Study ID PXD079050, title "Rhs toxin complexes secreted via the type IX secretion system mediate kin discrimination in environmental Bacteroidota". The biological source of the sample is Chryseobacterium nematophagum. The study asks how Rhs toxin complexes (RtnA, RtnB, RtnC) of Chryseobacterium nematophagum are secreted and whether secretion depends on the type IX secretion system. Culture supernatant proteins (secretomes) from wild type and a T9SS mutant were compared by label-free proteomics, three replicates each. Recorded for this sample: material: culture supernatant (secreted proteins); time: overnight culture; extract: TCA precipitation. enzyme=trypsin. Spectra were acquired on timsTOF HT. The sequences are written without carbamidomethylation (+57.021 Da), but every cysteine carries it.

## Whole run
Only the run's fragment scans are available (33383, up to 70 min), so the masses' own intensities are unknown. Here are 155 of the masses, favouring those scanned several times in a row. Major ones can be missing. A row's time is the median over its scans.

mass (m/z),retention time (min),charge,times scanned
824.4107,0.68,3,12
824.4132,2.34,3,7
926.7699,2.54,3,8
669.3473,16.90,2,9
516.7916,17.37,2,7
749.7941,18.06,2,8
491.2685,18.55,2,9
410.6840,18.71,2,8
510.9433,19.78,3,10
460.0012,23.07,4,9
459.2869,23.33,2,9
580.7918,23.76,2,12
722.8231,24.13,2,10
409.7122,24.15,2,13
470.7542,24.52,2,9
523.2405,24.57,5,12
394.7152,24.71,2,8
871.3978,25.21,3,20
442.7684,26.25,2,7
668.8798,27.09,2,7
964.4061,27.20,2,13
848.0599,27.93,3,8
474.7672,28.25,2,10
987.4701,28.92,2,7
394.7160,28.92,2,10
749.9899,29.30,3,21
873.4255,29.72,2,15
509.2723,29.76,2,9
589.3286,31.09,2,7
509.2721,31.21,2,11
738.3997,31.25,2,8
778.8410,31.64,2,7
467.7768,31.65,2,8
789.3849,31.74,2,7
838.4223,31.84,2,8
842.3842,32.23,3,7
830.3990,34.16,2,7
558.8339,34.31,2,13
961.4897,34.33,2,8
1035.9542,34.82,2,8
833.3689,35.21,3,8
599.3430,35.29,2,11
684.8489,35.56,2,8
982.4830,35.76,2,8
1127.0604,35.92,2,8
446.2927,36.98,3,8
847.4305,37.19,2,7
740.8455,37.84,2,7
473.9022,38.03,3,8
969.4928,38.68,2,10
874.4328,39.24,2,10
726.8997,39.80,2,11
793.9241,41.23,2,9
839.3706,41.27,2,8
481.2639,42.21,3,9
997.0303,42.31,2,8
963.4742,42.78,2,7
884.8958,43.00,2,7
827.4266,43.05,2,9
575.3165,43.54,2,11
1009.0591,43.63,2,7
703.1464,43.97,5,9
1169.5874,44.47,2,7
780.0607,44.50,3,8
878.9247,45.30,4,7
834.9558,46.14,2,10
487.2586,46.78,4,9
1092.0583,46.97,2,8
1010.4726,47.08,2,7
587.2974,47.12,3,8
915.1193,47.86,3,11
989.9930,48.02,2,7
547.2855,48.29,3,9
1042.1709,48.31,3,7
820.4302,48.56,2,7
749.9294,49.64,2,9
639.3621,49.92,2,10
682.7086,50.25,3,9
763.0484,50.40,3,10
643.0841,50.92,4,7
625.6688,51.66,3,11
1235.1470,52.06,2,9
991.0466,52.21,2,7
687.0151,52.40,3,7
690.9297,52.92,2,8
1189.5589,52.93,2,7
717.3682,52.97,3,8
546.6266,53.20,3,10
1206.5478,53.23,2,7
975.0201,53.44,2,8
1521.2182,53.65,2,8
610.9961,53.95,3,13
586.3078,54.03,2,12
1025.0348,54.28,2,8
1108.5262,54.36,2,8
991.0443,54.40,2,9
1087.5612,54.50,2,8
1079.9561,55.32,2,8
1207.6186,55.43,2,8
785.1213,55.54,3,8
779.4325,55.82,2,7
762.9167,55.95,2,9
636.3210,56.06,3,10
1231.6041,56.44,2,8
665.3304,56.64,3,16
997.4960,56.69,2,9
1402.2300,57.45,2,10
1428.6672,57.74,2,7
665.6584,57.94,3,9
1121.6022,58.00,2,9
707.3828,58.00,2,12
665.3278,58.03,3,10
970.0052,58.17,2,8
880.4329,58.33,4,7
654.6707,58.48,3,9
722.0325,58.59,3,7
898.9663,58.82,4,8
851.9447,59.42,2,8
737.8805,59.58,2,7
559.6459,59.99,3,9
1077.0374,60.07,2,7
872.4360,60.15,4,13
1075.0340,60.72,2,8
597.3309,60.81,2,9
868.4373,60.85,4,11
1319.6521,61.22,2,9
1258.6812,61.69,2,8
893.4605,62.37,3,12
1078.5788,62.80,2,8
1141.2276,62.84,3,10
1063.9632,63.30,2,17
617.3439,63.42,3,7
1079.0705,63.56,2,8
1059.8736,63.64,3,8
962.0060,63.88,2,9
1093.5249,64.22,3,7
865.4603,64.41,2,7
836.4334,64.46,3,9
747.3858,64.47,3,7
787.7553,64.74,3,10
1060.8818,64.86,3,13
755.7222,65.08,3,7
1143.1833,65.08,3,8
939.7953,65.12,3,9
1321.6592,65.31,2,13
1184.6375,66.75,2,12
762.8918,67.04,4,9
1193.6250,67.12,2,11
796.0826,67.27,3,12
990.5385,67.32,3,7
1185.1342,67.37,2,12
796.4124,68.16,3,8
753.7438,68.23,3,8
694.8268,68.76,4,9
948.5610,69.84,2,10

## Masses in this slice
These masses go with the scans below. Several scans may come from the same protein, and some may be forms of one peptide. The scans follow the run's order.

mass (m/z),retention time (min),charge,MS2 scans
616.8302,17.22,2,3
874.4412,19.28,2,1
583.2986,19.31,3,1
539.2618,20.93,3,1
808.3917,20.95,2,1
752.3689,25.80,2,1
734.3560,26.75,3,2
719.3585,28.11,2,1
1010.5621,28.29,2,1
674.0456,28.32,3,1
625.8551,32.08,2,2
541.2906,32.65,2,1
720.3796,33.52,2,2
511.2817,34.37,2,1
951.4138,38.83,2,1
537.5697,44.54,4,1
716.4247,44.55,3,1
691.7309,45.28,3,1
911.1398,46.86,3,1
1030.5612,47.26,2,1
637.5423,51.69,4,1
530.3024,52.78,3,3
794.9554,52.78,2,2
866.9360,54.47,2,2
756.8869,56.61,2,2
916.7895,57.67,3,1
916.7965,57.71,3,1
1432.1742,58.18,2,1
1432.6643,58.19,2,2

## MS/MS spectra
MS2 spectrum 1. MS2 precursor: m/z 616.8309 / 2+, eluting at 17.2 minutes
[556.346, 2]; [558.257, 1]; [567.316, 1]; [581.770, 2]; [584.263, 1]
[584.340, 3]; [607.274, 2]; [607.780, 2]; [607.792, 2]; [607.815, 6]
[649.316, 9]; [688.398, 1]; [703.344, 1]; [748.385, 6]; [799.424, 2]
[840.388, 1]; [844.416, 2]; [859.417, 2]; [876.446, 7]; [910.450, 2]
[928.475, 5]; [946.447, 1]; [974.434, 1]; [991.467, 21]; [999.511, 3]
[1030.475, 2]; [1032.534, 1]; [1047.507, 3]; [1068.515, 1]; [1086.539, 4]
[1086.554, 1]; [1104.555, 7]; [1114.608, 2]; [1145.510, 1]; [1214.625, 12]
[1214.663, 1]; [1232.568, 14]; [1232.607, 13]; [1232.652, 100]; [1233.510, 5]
Ion assignments: a5 = 556.346; b5-NH3 = 567.316; b5 = 584.340; y6 = 649.316; y7 = 748.385; b7 = 799.424; y8-NH3 = 859.417; y8 = 876.446; b8 = 928.475; y9-NH3 = 974.434; y9 = 991.467; b9 = 999.511; b10 = 1086.539; y10 = 1104.555; prec = 1232.652
Candidate sequences:
  KIDQVSQEASK (high)
Source protein: Insulinase family protein (D1632_00705, A0A3M7LG34)

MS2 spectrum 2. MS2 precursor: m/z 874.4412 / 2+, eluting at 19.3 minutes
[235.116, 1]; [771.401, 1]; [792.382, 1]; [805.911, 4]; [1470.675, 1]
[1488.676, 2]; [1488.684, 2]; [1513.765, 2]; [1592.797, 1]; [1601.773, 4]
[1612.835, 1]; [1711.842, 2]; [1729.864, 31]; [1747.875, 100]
Ion assignments: y7 = 771.401; b15-H2O^2+ = 792.382; y15^2+ = 805.911; b14-H2O = 1470.675; b14 = 1488.684; y14 = 1513.765; y15-H2O = 1592.797; b15 = 1601.773; prec = 1747.875
Candidate sequences:
  HPNGQQTTIGTSEHLK (fairly high)
Source protein: Insulinase family protein (D1632_00705, A0A3M7LG34)

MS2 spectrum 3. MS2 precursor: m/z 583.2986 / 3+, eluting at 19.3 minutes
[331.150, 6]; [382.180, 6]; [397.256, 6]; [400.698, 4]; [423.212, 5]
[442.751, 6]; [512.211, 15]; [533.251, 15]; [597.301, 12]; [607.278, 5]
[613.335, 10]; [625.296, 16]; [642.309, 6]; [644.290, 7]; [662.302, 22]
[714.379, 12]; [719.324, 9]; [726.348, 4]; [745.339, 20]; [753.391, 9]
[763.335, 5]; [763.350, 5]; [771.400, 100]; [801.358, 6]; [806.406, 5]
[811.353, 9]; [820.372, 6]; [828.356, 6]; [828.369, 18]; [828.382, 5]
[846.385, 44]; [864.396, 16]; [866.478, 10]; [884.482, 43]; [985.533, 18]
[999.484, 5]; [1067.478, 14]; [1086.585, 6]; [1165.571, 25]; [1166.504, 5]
Ion assignments: b3-H2O = 331.150; b7^2+ = 382.180; y3 = 397.256; y8^2+ = 442.751; y5 = 613.335; b6-H2O = 644.290; b6 = 662.302; y6 = 714.379; b7-H2O = 745.339; y7-H2O = 753.391; b7 = 763.350; y7 = 771.400; b8-H2O = 846.385; b8 = 864.396; y8-H2O = 866.478; y8 = 884.482; y9 = 985.533; y10 = 1086.585
Candidate sequences:
  HPNGQQTTIGTSEHLK (fairly high)
Source protein: Insulinase family protein (D1632_00705, A0A3M7LG34)

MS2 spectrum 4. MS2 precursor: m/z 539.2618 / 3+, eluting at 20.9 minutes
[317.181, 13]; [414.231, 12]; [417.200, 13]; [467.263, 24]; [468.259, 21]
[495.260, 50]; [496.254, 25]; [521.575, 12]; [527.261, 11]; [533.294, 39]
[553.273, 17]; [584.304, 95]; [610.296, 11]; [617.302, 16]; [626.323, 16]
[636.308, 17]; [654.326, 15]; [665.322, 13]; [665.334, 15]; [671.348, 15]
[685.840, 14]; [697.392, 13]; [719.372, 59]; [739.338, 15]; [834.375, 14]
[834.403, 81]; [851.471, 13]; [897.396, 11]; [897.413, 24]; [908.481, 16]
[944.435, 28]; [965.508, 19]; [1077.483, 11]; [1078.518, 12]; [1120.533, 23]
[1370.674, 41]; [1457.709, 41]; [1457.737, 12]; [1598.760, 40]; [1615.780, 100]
Ion assignments: a5 = 468.259; b5 = 496.254; y4 = 533.294; b6 = 553.273; b7-H2O = 636.308; b7 = 654.326; y11^2+ = 685.840; y5 = 719.372; y6 = 834.403; b9 = 897.413; y9 = 1120.533; y11 = 1370.674; y12 = 1457.709; prec = 1615.780
Candidate sequences:
  GTSHLGTQDWEKEK (low)
  GTSHIGTQDWEKEK (low)
The sequence fits with Ile and with Leu.
Source protein: Insulinase family protein (D1632_00705, A0A3M7LG34)

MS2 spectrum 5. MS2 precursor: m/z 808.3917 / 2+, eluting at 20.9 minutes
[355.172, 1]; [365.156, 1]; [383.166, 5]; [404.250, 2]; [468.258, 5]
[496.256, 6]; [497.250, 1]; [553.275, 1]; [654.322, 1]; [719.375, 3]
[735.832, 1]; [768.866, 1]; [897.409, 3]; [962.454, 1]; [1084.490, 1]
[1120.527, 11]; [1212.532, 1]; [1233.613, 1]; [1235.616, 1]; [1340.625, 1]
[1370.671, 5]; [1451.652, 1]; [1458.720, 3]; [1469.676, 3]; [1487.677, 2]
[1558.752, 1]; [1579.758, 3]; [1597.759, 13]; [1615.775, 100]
Ion assignments: a4 = 355.172; b4-H2O = 365.156; b4 = 383.166; y3 = 404.250; a5 = 468.258; b5 = 496.256; b6 = 553.275; b7 = 654.322; y5 = 719.375; b9 = 897.409; y7 = 962.454; y9 = 1120.527; b11 = 1212.532; y10 = 1233.613; b12 = 1340.625; y11 = 1370.671; b13-H2O = 1451.652; b13 = 1469.676; y13 = 1558.752; prec = 1615.775
Candidate sequences:
  GTSHLGTQDWEKEK (low)
  GTSHIGTQDWEKEK (low)
The sequence fits with Ile and with Leu.
Source protein: Insulinase family protein (D1632_00705, A0A3M7LG34)

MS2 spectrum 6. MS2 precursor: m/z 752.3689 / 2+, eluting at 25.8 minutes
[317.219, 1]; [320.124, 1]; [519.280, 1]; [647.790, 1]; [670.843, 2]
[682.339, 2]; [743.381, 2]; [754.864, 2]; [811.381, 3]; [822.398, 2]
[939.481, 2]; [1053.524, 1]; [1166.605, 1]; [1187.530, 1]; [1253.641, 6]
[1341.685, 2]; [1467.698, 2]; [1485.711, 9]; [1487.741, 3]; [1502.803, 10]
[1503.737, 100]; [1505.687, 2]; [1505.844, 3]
Ion assignments: y3 = 317.219; b3-H2O = 320.124; y5 = 519.280; y12^2+ = 670.843; y6 = 682.339; y7 = 811.381; b7 = 822.398; y8 = 939.481; y9 = 1053.524; y10 = 1166.605; b10 = 1187.530; y11 = 1253.641; prec = 1503.737
Candidate sequences:
  YSSLNKEYSDLGK (fairly high)
Source protein: Peptide chain release factor 1 (prfA, A0A3M7TDR1)

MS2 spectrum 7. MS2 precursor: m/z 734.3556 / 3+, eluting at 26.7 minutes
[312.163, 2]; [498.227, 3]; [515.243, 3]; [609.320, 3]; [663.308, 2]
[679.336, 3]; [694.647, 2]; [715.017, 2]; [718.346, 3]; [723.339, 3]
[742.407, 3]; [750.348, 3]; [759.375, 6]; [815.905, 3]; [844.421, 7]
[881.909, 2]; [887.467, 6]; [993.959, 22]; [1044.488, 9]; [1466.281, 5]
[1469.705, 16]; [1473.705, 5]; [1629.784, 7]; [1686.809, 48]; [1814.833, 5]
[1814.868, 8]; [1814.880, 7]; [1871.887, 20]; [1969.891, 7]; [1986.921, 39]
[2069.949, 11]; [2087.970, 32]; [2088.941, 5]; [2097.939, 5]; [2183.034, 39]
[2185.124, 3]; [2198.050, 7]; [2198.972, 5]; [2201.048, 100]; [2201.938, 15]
Ion assignments: b5-NH3 = 498.227; b5 = 515.243; y7 = 759.375; y8 = 887.467; y18^2+ = 993.959; y19^2+ = 1044.488; y14 = 1629.784; y15 = 1686.809; y16 = 1814.868; y17 = 1871.887; y18-NH3 = 1969.891; y18 = 1986.921; y19-H2O = 2069.949; y19 = 2087.970; prec = 2201.048
Candidate sequences:
  LTDGQGYSYETVKNDQAGVR (fairly high)
Source protein: Insulinase family protein (D1632_00705, A0A3M7LG34)

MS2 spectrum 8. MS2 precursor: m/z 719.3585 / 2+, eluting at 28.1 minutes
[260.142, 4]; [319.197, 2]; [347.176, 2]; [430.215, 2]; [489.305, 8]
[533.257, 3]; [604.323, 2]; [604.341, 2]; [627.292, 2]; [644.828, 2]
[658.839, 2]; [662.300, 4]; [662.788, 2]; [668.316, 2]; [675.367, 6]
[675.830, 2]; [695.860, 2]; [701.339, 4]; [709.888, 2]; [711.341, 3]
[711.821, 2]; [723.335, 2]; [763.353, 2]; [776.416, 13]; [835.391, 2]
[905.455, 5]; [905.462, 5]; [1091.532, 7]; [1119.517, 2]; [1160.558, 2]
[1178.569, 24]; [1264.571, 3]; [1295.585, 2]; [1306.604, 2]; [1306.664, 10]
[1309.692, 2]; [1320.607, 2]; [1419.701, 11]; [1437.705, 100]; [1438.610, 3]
Ion assignments: b2 = 260.142; y3 = 319.197; b3 = 347.176; y5 = 489.305; b4 = 533.257; y6 = 604.323; y12-H2O^2+ = 644.828; b5 = 662.300; y7 = 675.367; b6 = 763.353; y8 = 776.416; y9 = 905.455; y10 = 1091.532; b10 = 1119.517; y11-H2O = 1160.558; y11 = 1178.569; y12 = 1306.664; prec = 1437.705
Candidate sequences:
  MKSWETADGLATK (high)
Source protein: Insulinase family protein (D1632_00705, A0A3M7LG34)

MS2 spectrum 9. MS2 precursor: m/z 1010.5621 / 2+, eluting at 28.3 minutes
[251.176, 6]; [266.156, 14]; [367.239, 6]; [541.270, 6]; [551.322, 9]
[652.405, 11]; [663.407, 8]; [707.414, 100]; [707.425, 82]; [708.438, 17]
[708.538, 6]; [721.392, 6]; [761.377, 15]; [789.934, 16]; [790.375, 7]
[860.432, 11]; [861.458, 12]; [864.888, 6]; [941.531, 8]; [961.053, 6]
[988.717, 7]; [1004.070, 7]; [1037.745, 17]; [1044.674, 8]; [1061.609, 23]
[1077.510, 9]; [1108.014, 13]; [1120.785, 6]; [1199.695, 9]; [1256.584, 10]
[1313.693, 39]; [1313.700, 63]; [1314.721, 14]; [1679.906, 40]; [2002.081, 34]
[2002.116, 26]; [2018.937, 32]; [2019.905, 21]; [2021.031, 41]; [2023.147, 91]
Ion assignments: b6 = 707.425; y13^2+ = 721.392; y6 = 761.377; y14^2+ = 789.934; y7 = 860.432; b10 = 1061.609; y12 = 1313.700; y15 = 1679.906
Candidate sequences:
  VQLTHKPSGLVVVCQQAR (fairly high)
Source protein: Peptide chain release factor 1 (prfA, A0A3M7TDR1)

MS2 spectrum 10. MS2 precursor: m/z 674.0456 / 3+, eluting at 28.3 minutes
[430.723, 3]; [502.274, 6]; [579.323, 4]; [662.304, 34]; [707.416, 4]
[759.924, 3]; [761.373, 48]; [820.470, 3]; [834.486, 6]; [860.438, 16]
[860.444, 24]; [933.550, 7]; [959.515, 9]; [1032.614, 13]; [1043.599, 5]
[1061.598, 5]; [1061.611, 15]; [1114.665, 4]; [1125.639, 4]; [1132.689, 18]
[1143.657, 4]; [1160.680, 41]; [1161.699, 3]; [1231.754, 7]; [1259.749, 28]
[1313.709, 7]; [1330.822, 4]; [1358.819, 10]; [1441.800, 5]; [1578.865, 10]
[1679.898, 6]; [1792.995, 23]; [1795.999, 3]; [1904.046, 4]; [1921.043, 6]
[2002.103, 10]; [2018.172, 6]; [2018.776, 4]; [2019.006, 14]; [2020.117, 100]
The same neutral mass as scan 9, in a different charge state and at about the same time. Shared peaks include scan 9's b6, b10, y6, y7, y12 and y15.
Ion assignments: y7^2+ = 430.723; y4 = 502.274; b5 = 579.323; y5 = 662.304; b6 = 707.416; b14^2+ = 759.924; y6 = 761.373; y7 = 860.438; y8 = 959.515; b10-H2O = 1043.599; b10 = 1061.611; a11 = 1132.689; b11-NH3 = 1143.657; b11 = 1160.680; a12 = 1231.754; b12 = 1259.749; y12 = 1313.709; a13 = 1330.822; b13 = 1358.819; y13 = 1441.800; y14 = 1578.865; y15 = 1679.898; y16 = 1792.995; y17-NH3 = 1904.046; y17 = 1921.043; prec = 2020.117
Candidate sequences:
  VQLTHKPSGLVVVCQQAR (high)
Source protein: Peptide chain release factor 1 (prfA, A0A3M7TDR1)

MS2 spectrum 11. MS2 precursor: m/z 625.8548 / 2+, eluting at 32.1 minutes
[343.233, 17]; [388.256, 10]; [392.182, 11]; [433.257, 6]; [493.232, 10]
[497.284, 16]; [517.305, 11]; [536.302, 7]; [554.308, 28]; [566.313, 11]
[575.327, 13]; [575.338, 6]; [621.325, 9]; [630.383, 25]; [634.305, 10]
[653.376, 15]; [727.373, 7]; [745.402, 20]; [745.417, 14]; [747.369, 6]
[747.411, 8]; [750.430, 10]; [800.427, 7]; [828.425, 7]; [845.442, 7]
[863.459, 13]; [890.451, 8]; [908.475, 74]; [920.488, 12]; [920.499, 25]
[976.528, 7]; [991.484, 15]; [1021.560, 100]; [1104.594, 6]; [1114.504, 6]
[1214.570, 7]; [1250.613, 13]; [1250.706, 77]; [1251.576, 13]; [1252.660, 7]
Ion assignments: b3 = 343.233; y3 = 388.256; LYD internal = 392.182; y4 = 517.305; y9-H2O^2+ = 566.313; y9^2+ = 575.327; b5 = 621.325; y5 = 630.383; y6 = 745.402; b7-H2O = 845.442; b7 = 863.459; y7-H2O = 890.451; y7 = 908.475; b8 = 976.528; y8 = 1021.560; b9 = 1104.594; prec = 1250.706
Candidate sequences:
  TKLYDIELQK (high)
Source protein: Peptide chain release factor 1 (prfA, A0A3M7TDR1)

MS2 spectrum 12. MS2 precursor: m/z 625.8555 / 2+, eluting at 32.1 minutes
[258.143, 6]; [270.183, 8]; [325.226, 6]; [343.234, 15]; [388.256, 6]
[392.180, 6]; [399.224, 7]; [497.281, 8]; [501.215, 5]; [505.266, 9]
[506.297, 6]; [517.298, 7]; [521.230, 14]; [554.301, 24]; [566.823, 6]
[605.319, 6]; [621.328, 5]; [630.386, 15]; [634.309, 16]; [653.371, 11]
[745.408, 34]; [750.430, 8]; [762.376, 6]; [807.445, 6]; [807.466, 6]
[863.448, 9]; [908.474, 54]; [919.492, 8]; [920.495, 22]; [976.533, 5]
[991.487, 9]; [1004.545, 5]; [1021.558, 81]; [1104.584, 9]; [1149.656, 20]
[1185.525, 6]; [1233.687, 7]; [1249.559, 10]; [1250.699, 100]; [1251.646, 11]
The same precursor as scan 11 and at about the same time. Shared peaks include scan 11's b8, b9, y3, y4, y5, y6, y7 and y8.
Ion assignments: y2-NH3 = 258.143; b3-H2O = 325.226; b3 = 343.234; y3 = 388.256; LYD internal = 392.180; LYDI internal = 505.266; b4 = 506.297; y4 = 517.298; y9-NH3^2+ = 566.823; b5 = 621.328; y5 = 630.386; y6 = 745.408; b7 = 863.448; y7 = 908.474; b8 = 976.533; y8-NH3 = 1004.545; y8 = 1021.558; b9 = 1104.584; y9 = 1149.656; prec = 1250.699
Candidate sequences:
  TKLYDIELQK (high)
Source protein: Peptide chain release factor 1 (prfA, A0A3M7TDR1)

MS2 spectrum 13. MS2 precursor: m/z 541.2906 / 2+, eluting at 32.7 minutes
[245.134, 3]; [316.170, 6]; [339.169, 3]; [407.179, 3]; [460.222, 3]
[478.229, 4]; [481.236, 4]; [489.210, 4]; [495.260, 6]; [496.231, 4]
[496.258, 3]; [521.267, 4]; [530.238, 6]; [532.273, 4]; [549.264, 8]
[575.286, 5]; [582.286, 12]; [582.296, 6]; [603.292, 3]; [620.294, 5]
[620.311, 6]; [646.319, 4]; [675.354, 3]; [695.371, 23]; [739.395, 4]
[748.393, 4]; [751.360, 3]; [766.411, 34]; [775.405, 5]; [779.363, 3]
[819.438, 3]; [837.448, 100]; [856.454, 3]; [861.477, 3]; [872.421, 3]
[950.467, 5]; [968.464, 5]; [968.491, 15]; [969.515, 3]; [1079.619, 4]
Ion assignments: b2 = 245.134; b3 = 316.170; y4-NH3 = 478.229; y4 = 495.260; y5 = 582.286; y6 = 695.371; y7-H2O = 748.393; y7 = 766.411; y8-H2O = 819.438; y8 = 837.448; y9-H2O = 950.467; y9 = 968.491
Candidate sequences:
  IMAALSNYAK (high)
Source protein: Insulinase family protein (D1632_00705, A0A3M7LG34)

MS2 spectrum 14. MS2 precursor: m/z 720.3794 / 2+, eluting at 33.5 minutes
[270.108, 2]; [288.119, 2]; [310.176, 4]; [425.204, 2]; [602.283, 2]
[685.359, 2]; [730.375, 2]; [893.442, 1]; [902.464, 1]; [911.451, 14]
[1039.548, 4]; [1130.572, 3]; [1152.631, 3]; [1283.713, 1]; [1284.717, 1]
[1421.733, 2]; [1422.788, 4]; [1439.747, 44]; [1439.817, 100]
Ion assignments: b3-H2O = 270.108; b3 = 288.119; y2 = 310.176; y3 = 425.204; y5 = 685.359; y7-H2O = 893.442; b8 = 902.464; y7 = 911.451; y8 = 1039.548; b10 = 1130.572; y9 = 1152.631; prec = 1439.747
Candidate sequences:
  ASEIKPEFIDYK (high)
Source protein: Insulinase family protein (D1632_00705, A0A3M7LG34)

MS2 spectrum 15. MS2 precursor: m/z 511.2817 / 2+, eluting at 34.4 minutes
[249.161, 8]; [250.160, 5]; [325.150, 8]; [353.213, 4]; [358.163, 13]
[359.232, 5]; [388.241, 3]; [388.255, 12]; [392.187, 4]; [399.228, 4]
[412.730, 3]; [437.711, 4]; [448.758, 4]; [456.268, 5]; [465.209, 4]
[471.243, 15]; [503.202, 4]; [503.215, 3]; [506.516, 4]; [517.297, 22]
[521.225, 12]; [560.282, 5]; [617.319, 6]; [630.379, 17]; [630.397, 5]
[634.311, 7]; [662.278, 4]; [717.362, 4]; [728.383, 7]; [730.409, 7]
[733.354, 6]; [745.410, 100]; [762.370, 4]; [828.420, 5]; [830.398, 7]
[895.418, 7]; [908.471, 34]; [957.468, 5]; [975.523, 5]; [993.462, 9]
Relative to scan 11, the neutral mass is about 229.15 Da lighter. Shared peaks include scan 11's y3, y4, y5, y6 and y7. Shifted by that mass: scan 11's b5 to 392.187 (b3 here), b7 to 634.311 (b5 here).
Ion assignments: a2 = 249.161; DIE internal = 358.163; y3 = 388.255; b3 = 392.187; DIEL internal = 471.243; y4 = 517.297; YDIE internal = 521.225; y5 = 630.379; b5 = 634.311; y6-NH3 = 728.383; y6 = 745.410; y7 = 908.471
Candidate sequences:
  LYDIELQK (high)
Source protein: Peptide chain release factor 1 (prfA, A0A3M7TDR1)

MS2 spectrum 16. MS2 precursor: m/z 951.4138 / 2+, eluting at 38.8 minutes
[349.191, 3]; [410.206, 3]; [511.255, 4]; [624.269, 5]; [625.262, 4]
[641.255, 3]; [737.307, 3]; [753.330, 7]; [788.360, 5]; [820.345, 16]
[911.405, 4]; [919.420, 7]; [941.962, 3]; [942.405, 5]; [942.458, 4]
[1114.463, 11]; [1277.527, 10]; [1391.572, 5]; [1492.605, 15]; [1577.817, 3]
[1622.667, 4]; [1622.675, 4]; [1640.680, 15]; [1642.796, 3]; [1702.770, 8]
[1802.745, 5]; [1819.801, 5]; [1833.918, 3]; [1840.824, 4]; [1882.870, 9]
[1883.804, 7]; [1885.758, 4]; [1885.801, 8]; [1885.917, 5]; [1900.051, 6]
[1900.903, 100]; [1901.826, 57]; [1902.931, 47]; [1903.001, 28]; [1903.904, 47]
Ion assignments: y3 = 349.191; b3 = 410.206; b4 = 511.255; y5 = 625.262; y6 = 753.330; b6 = 788.360; y13^2+ = 820.345; prec-H2O^2+ = 942.405; y9 = 1114.463; b10 = 1277.527; y11 = 1391.572; y12 = 1492.605; y13-NH3 = 1622.667; y14 = 1802.745
Candidate sequences:
  VYFTNYDM[Oxidation]VQM[Oxidation]EMAK (fairly high)
  VYFTNYDM[Oxidation]VQMEMSK (very low)
Different peptides fit this precursor.
Source protein: Insulinase family protein (D1632_00705, A0A3M7LG34)

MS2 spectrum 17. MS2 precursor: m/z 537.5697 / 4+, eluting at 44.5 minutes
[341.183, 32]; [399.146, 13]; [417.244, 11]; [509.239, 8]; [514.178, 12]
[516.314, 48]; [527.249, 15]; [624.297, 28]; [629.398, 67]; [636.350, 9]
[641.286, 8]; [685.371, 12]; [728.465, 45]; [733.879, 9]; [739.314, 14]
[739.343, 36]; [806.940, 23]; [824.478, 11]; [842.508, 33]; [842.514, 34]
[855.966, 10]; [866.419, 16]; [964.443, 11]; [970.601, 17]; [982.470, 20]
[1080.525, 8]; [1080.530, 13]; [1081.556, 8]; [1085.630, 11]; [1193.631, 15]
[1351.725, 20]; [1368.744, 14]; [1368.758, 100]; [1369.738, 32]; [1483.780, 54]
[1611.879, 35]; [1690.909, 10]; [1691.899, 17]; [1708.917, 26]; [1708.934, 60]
Ion assignments: PKD internal = 341.183; y3 = 417.244; y4 = 516.314; PADDK internal = 527.249; PKDPAD internal = 624.297; y5 = 629.398; y11^2+ = 636.350; PADDKN internal = 641.286; y6 = 728.465; y13-NH3^2+ = 733.879; y7 = 842.508; y8 = 970.601; y9 = 1085.630; y12-NH3 = 1351.725; y12 = 1368.744; y13 = 1483.780; y14 = 1611.879; y15-H2O = 1690.909; y15-NH3 = 1691.899; y15 = 1708.917
Candidate sequences:
  VLLIPKDPADDKNVIVELR (high)
Source protein: Peptide chain release factor 1 (prfA, A0A3M7TDR1)

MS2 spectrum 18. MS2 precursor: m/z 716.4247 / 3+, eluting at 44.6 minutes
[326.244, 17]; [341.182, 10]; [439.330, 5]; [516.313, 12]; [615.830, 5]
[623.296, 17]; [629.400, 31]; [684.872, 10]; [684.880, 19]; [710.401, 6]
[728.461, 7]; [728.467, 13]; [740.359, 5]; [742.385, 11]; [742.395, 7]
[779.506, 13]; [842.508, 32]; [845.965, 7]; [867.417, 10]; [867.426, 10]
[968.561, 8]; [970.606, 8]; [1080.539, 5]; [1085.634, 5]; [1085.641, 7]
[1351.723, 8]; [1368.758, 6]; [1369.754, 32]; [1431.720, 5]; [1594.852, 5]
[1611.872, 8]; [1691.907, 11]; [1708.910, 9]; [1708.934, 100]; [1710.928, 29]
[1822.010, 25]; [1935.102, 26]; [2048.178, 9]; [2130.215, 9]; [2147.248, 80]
The same neutral mass as scan 17, in a different charge state and at about the same time. The peaks in common include scan 17's y5, y6, y7, y8, y9, y12, y14 and y15.
Ion assignments: b3 = 326.244; PKD internal = 341.182; b4 = 439.330; y4 = 516.313; y5 = 629.400; y12^2+ = 684.880; b13^2+ = 710.401; y6 = 728.467; y13^2+ = 742.395; b7 = 779.506; y7 = 842.508; y15-H2O^2+ = 845.965; y8 = 970.606; y9 = 1085.634; y12-NH3 = 1351.723; y12 = 1368.758; y14-NH3 = 1594.852; y14 = 1611.872; y15-NH3 = 1691.907; y15 = 1708.934; y16 = 1822.010; y17 = 1935.102; y18 = 2048.178; prec = 2147.248
Candidate sequences:
  VLLIPKDPADDKNVIVELR (high)
Source protein: Peptide chain release factor 1 (prfA, A0A3M7TDR1)

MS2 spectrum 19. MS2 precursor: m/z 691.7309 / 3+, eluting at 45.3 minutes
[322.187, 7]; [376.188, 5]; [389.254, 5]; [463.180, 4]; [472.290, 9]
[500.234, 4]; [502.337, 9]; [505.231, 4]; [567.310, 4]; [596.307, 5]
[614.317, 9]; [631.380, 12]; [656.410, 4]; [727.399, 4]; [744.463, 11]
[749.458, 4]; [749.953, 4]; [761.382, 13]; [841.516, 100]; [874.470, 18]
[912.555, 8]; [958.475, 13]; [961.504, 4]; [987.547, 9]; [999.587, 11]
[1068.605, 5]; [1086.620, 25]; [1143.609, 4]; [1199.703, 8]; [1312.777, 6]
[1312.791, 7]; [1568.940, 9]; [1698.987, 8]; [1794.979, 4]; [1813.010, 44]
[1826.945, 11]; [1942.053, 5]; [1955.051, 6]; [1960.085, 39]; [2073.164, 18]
Ion assignments: b3 = 376.188; y3 = 389.254; FDEA internal = 463.180; y4 = 502.337; b4 = 505.231; y5 = 631.380; y6 = 744.463; y14^2+ = 749.458; b7 = 761.382; y7 = 841.516; b8 = 874.470; y8 = 912.555; b9 = 987.547; y9 = 999.587; y10-H2O = 1068.605; y10 = 1086.620; b11-H2O = 1143.609; y11 = 1199.703; y12 = 1312.777; y15 = 1568.940; y17 = 1813.010; y18-H2O = 1942.053; y18 = 1960.085; prec = 2073.164
Candidate sequences:
  IFDEAGKLISSAPLEINKK (high)
Source protein: T9SS C-terminal target domain-containing protein (D1632_17680, A0A3M7L6A9)

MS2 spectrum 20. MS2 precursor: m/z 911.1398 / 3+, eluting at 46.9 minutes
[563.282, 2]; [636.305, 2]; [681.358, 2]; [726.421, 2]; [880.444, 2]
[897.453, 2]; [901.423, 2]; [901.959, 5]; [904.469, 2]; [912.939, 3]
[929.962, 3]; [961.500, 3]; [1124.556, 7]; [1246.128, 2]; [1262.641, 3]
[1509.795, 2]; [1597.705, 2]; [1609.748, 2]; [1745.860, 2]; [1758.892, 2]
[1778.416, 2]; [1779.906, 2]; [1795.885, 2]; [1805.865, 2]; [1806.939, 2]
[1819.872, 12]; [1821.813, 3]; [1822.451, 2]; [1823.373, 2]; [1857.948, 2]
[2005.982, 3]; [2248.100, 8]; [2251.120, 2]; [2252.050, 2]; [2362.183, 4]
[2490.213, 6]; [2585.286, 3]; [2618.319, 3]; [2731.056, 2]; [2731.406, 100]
Ion assignments: PYEVF internal = 636.305; b11^2+ = 681.358; b6 = 726.421; y8 = 904.469; y16^2+ = 929.962; y9 = 961.500; y10 = 1124.556; b10 = 1262.641; y17 = 2005.982; y19 = 2248.100; y21 = 2490.213; b22 = 2585.286; y22 = 2618.319; prec = 2731.406
Candidate sequences:
  IKELNQFPYEVFVYGKDQSGLEK (high)
Source protein: Insulinase family protein (D1632_00705, A0A3M7LG34)

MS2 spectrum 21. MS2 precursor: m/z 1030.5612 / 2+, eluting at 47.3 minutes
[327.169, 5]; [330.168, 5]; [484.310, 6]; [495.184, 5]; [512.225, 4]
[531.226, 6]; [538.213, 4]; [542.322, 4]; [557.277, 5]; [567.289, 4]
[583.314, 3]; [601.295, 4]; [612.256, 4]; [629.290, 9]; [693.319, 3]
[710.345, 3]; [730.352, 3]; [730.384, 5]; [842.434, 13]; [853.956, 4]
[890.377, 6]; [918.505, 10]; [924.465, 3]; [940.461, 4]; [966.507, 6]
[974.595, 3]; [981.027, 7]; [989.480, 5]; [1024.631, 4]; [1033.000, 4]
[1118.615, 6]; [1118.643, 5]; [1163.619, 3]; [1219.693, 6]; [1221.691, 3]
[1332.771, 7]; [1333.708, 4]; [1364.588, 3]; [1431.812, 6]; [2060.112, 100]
Ion assignments: a6 = 601.295; b6-NH3 = 612.256; b6 = 629.290; b7-H2O = 710.345; y6-H2O = 730.384; y8 = 918.505; b9-H2O = 924.465; y10 = 1118.615; y11 = 1219.693; y12 = 1332.771; y13 = 1431.812; prec = 2060.112
Candidate sequences:
  TANDQVVITLSGLEVNMKK (fairly high)
Source protein: Insulinase family protein (D1632_00705, A0A3M7LG34)

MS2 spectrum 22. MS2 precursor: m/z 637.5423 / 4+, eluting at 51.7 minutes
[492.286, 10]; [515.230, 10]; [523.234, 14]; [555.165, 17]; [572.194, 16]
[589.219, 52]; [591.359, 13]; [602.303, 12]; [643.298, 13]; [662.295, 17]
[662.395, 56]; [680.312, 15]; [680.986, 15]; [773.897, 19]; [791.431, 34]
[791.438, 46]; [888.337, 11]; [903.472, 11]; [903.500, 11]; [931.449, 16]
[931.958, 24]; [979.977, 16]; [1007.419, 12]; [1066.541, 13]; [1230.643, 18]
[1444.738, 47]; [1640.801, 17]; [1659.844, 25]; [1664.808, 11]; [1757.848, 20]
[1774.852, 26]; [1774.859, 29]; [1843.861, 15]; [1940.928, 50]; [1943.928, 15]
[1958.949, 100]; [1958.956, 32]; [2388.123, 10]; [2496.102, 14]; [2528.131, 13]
Ion assignments: b6-NH3 = 572.194; b6 = 589.219; y9^2+ = 602.303; b9 = 888.337; y7 = 903.472; y16^2+ = 931.449; y16^2+ 13C = 931.958; y17^2+ = 979.977; y8 = 1066.541; y12 = 1444.738; y14 = 1659.844; y15-NH3 = 1757.848; y15 = 1774.859; y16-H2O = 1843.861; y17-H2O = 1940.928; y17 = 1958.949
Candidate sequences:
  TGSNNDPSDNTGLAHYLEHMVFK (fairly high)
Source protein: Insulinase family protein (D1632_00705, A0A3M7LG34)
Another precursor seems to contribute: WYQTTPDNLEAVMTLK (3+), giving y4 = 492.286; y6 = 662.395; y7 = 791.431; y11 = 1230.643

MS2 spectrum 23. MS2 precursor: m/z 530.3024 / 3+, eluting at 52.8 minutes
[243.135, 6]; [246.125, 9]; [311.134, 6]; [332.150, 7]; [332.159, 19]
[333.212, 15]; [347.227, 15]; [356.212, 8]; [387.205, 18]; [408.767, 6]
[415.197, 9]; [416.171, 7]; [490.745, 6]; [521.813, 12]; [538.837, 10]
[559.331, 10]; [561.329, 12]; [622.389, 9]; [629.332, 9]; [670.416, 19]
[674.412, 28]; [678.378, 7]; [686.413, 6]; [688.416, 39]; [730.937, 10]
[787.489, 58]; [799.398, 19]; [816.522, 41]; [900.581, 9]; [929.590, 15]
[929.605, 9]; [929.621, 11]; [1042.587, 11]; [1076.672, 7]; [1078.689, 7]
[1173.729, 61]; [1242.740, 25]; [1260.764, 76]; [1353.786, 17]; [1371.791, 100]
Ion assignments: b3-H2O = 311.134; SPF internal = 332.159; y3 = 347.227; y7^2+ = 408.767; b4 = 416.171; y9^2+ = 538.837; y6-H2O = 670.416; y6 = 688.416; y7 = 816.522; y8 = 929.605; y9 = 1076.672; y10 = 1173.729; y11-H2O = 1242.740; y11 = 1260.764; y12-NH3 = 1371.791
Candidate sequences:
  EAQSPFLKDLLSIK (high)
Source protein: Insulinase family protein (D1632_00705, A0A3M7LG34)
Another precursor seems to contribute: CILLEVVSK (2+), giving y3 = 333.212; b3 = 387.205; y5 = 561.329; b5 = 629.332; y6 = 674.412; y7 = 787.489; y8 = 900.581

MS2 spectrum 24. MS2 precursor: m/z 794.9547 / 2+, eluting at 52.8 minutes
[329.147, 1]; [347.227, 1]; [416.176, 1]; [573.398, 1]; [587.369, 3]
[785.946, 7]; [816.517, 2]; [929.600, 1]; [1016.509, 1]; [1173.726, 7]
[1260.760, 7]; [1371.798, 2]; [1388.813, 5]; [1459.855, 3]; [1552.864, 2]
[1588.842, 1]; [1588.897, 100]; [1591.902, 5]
The same neutral mass as scan 23, in a different charge state and at about the same time. Recurring here: that scan's b4, y3, y7, y8, y10 and y11.
Ion assignments: b3 = 329.147; y3 = 347.227; b4 = 416.176; y5 = 573.398; y10^2+ = 587.369; prec-H2O^2+ = 785.946; y7 = 816.517; y8 = 929.600; b9 = 1016.509; y10 = 1173.726; y11 = 1260.760; y12-NH3 = 1371.798; y12 = 1388.813; y13 = 1459.855; prec = 1588.897
Candidate sequences:
  EAQSPFLKDLLSIK (high)
Source protein: Insulinase family protein (D1632_00705, A0A3M7LG34)

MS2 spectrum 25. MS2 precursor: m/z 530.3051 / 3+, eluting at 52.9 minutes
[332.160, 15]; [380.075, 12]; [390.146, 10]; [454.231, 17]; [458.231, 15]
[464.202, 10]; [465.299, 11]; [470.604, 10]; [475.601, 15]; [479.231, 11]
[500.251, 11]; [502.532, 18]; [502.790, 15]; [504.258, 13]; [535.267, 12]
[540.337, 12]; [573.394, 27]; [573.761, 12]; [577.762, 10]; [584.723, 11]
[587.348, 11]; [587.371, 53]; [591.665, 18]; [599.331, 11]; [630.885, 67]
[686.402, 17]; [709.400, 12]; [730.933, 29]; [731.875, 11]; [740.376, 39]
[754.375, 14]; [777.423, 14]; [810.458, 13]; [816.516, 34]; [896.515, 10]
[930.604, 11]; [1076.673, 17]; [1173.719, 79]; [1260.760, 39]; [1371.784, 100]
Same neutral mass as scan 24, in a different charge state and at about the same time. Shared peaks include scan 24's y5, y7, y10, y10^2+ and y11.
Ion assignments: SPF internal = 332.160; y8^2+ = 465.299; b9-NH3^2+ = 500.251; y5 = 573.394; y10^2+ = 587.371; y11^2+ = 630.885; y12-NH3^2+ = 686.402; y7 = 816.516; y9 = 1076.673; y10 = 1173.719; y11 = 1260.760; y12-NH3 = 1371.784
Candidate sequences:
  EAQSPFLKDLLSIK (fairly high)
Source protein: Insulinase family protein (D1632_00705, A0A3M7LG34)

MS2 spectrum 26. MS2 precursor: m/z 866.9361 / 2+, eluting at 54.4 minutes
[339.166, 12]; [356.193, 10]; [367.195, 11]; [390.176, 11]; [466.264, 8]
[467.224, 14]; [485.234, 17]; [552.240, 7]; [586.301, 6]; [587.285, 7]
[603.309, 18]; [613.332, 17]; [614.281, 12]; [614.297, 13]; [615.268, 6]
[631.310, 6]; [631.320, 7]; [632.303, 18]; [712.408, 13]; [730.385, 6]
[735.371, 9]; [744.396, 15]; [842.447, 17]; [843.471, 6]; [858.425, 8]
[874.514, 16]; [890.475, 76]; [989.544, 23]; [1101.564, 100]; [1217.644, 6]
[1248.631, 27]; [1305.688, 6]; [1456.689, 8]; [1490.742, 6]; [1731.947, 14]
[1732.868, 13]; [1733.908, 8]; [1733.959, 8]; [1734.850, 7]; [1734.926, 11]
Ion assignments: b3-H2O = 339.166; LNQ internal = 356.193; y3 = 367.195; NQF internal = 390.176; y4 = 466.264; b4-H2O = 467.224; b4 = 485.234; y5 = 613.332; b5-H2O = 614.297; b5-NH3 = 615.268; b5 = 632.303; y6 = 712.408; PYEVFV internal = 735.371; prec-NH3^2+ = 858.425; y9 = 1101.564; y10 = 1248.631; y12 = 1490.742
Candidate sequences:
  ELNQFPYEVFVYGK (high)
Source protein: Insulinase family protein (D1632_00705, A0A3M7LG34)

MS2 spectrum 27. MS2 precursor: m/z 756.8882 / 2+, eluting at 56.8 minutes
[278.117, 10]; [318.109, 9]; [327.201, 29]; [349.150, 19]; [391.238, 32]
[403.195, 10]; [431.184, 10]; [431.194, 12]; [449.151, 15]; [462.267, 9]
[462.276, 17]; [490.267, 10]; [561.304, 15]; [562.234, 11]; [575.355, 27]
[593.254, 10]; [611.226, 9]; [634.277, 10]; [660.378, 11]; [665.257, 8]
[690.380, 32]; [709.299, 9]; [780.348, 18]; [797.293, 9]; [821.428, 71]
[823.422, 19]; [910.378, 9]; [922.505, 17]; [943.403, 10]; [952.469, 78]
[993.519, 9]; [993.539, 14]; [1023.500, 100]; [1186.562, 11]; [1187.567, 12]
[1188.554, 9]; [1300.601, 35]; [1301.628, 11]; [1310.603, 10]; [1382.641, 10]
Ion assignments: MDA internal = 318.109; b3 = 327.201; NYA internal = 349.150; y3 = 391.238; MDAL internal = 431.194; AMMD internal = 449.151; b4 = 490.267; b5 = 561.304; y5 = 575.355; y6 = 690.380; y7 = 821.428; y8 = 952.469; y9 = 1023.500; y10 = 1186.562; y10 13C = 1187.567; y11 = 1300.601; y12-NH3 = 1382.641
Candidate sequences:
  LVNYAMMDALFPK (high)
Source protein: Insulinase family protein (D1632_00705, A0A3M7LG34)

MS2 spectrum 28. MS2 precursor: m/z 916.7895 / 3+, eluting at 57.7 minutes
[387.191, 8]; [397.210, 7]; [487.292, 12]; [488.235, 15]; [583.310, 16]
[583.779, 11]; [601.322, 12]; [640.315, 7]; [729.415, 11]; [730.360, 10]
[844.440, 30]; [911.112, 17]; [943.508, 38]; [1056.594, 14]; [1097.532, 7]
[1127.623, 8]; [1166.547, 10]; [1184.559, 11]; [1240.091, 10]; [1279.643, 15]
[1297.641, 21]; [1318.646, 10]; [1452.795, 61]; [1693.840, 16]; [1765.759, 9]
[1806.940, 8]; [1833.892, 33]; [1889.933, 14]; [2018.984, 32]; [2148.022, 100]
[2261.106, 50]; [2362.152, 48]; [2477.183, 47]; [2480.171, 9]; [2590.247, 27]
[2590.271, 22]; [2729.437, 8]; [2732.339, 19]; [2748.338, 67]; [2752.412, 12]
Ion assignments: b4 = 387.191; b5 = 488.235; b6-H2O = 583.310; b6 = 601.322; b7 = 730.360; prec-NH3^3+ = 911.112; y13 = 1318.646; y18 = 1889.933; y19 = 2018.984; y20 = 2148.022; y21 = 2261.106; y22 = 2362.152; y23 = 2477.183; y24 = 2590.271; prec = 2748.338
Candidate sequences:
  SALDTIEESEEIIADGSDKDLADLAK (fairly high)
Source protein: Peptide chain release factor 1 (prfA, A0A3M7TDR1)

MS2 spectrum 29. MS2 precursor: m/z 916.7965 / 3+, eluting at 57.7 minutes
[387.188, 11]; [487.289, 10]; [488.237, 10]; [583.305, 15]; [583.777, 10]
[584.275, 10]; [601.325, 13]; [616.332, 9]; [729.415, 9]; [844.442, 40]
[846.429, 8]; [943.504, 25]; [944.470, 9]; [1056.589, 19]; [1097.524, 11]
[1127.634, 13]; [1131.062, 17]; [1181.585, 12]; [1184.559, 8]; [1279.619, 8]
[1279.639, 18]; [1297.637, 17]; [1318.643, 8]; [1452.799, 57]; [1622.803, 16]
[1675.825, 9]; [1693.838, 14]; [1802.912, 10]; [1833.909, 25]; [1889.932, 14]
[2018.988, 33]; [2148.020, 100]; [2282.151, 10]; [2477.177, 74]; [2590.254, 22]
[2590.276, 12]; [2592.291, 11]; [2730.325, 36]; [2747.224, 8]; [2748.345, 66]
Same precursor as scan 28 and at about the same time. Recurring here: that scan's b5, b6, y13, y18, y19, y20, y23 and y24.
Ion assignments: b4 = 387.188; b5 = 488.237; b6-H2O = 583.305; b6 = 601.325; y21^2+ = 1131.062; y22^2+ = 1181.585; y13 = 1318.643; y17 = 1802.912; y18 = 1889.932; y19 = 2018.988; y20 = 2148.020; y23 = 2477.177; y24 = 2590.254; prec = 2748.345
Candidate sequences:
  SALDTIEESEEIIADGSDKDLADLAK (fairly high)
Source protein: Peptide chain release factor 1 (prfA, A0A3M7TDR1)

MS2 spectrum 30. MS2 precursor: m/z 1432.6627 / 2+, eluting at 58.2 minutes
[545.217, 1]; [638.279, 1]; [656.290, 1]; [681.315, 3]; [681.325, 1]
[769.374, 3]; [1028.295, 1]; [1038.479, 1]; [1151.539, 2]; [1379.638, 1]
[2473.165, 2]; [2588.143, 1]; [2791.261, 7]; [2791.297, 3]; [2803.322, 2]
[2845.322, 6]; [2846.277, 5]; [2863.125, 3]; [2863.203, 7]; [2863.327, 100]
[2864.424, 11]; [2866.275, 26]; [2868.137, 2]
Ion assignments: b5-H2O = 638.279; b5 = 656.290; y5 = 681.325; b6 = 769.374; y8 = 1038.479; y9 = 1151.539; y20 = 2473.165; y21 = 2588.143
Candidate sequences:
  LYDTYIN[Deamidated]GVTWEQELDEINQYEK (medium)
  LYDTYINGVTWEQ[Deamidated]ELDEINQYEK (very low)
Localization is not certain.
Source protein: Insulinase family protein (D1632_00705, A0A3M7LG34)

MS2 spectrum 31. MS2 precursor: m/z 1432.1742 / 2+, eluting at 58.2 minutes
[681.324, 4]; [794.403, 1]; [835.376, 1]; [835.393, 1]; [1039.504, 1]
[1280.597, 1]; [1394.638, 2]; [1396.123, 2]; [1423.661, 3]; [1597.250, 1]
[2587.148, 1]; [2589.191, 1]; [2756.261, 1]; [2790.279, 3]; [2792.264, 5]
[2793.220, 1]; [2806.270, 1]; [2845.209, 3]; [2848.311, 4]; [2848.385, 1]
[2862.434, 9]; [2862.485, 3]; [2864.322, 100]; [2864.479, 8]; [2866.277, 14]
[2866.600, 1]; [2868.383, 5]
Ion assignments: y5 = 681.324; y6 = 794.403; b9 = 1039.504; y10 = 1280.597; prec-NH3^2+ = 1423.661; y21 = 2587.148
Candidate sequences:
  LYDTYINGVTWEQELDEINQYEK (low)
Source protein: Insulinase family protein (D1632_00705, A0A3M7LG34), if the peptide is right

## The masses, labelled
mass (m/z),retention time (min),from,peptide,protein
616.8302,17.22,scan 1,KIDQVSQEASK,Insulinase family protein (A0A3M7LG34)
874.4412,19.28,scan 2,HPNGQQTTIGTSEHLK,Insulinase family protein (A0A3M7LG34)
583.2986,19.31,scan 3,HPNGQQTTIGTSEHLK,Insulinase family protein (A0A3M7LG34)
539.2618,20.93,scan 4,GTSHLGTQDWEKEK (I or L uncertain),Insulinase family protein (A0A3M7LG34)
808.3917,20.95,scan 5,GTSHLGTQDWEKEK (I or L uncertain),Insulinase family protein (A0A3M7LG34)
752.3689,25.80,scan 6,YSSLNKEYSDLGK,prfA
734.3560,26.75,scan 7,LTDGQGYSYETVKNDQAGVR,Insulinase family protein (A0A3M7LG34)
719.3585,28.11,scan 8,MKSWETADGLATK,Insulinase family protein (A0A3M7LG34)
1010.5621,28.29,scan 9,VQLTHKPSGLVVVCQQAR,prfA
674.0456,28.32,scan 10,VQLTHKPSGLVVVCQQAR,prfA
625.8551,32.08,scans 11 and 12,TKLYDIELQK,prfA
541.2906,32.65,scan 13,IMAALSNYAK,Insulinase family protein (A0A3M7LG34)
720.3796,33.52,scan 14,ASEIKPEFIDYK,Insulinase family protein (A0A3M7LG34)
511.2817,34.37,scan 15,LYDIELQK,prfA
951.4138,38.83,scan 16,VYFTNYDM[Oxidation]VQM[Oxidation]EMAK,Insulinase family protein (A0A3M7LG34)
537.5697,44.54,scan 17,VLLIPKDPADDKNVIVELR,prfA
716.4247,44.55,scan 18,VLLIPKDPADDKNVIVELR,prfA
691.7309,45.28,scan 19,IFDEAGKLISSAPLEINKK,T9SS C-terminal target domain-containing protein (A0A3M7L6A9)
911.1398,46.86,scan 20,IKELNQFPYEVFVYGKDQSGLEK,Insulinase family protein (A0A3M7LG34)
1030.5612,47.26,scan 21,TANDQVVITLSGLEVNMKK,Insulinase family protein (A0A3M7LG34)
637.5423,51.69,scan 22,TGSNNDPSDNTGLAHYLEHMVFK,Insulinase family protein (A0A3M7LG34)
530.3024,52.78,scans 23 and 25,EAQSPFLKDLLSIK,Insulinase family protein (A0A3M7LG34)
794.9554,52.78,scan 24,EAQSPFLKDLLSIK,Insulinase family protein (A0A3M7LG34)
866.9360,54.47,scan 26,ELNQFPYEVFVYGK,Insulinase family protein (A0A3M7LG34)
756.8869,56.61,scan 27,LVNYAMMDALFPK,Insulinase family protein (A0A3M7LG34)
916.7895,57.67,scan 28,SALDTIEESEEIIADGSDKDLADLAK,prfA
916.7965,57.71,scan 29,SALDTIEESEEIIADGSDKDLADLAK,prfA
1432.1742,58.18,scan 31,LYDTYINGVTWEQELDEINQYEK (uncertain),"Insulinase family protein (A0A3M7LG34), if the peptide is right"
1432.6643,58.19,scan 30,LYDTYIN[Deamidated]GVTWEQELDEINQYEK (site uncertain),Insulinase family protein (A0A3M7LG34)

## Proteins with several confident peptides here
- Scans 1, 2, 3, 4, 5, 7, 8, 13, 14, 16, 20, 21, 22, 23, 24, 25, 26, 27 and 30: 15 peptides of Insulinase family protein (D1632_00705, A0A3M7LG34). These scans cover residues 26-45, 74-110, 138-148, 227-255, 438-473, 520-545, 620-638, 678-687, 715-737 and 765-779 of its 970 residues. Scan 31 may belong here too.
- Scans 6, 9, 10, 11, 12, 15, 17, 18, 28 and 29: 6 peptides of Peptide chain release factor 1 (prfA, A0A3M7TDR1). These scans cover residues 35-47, 57-82, 101-119, 245-262 and 277-286 of its 361 residues.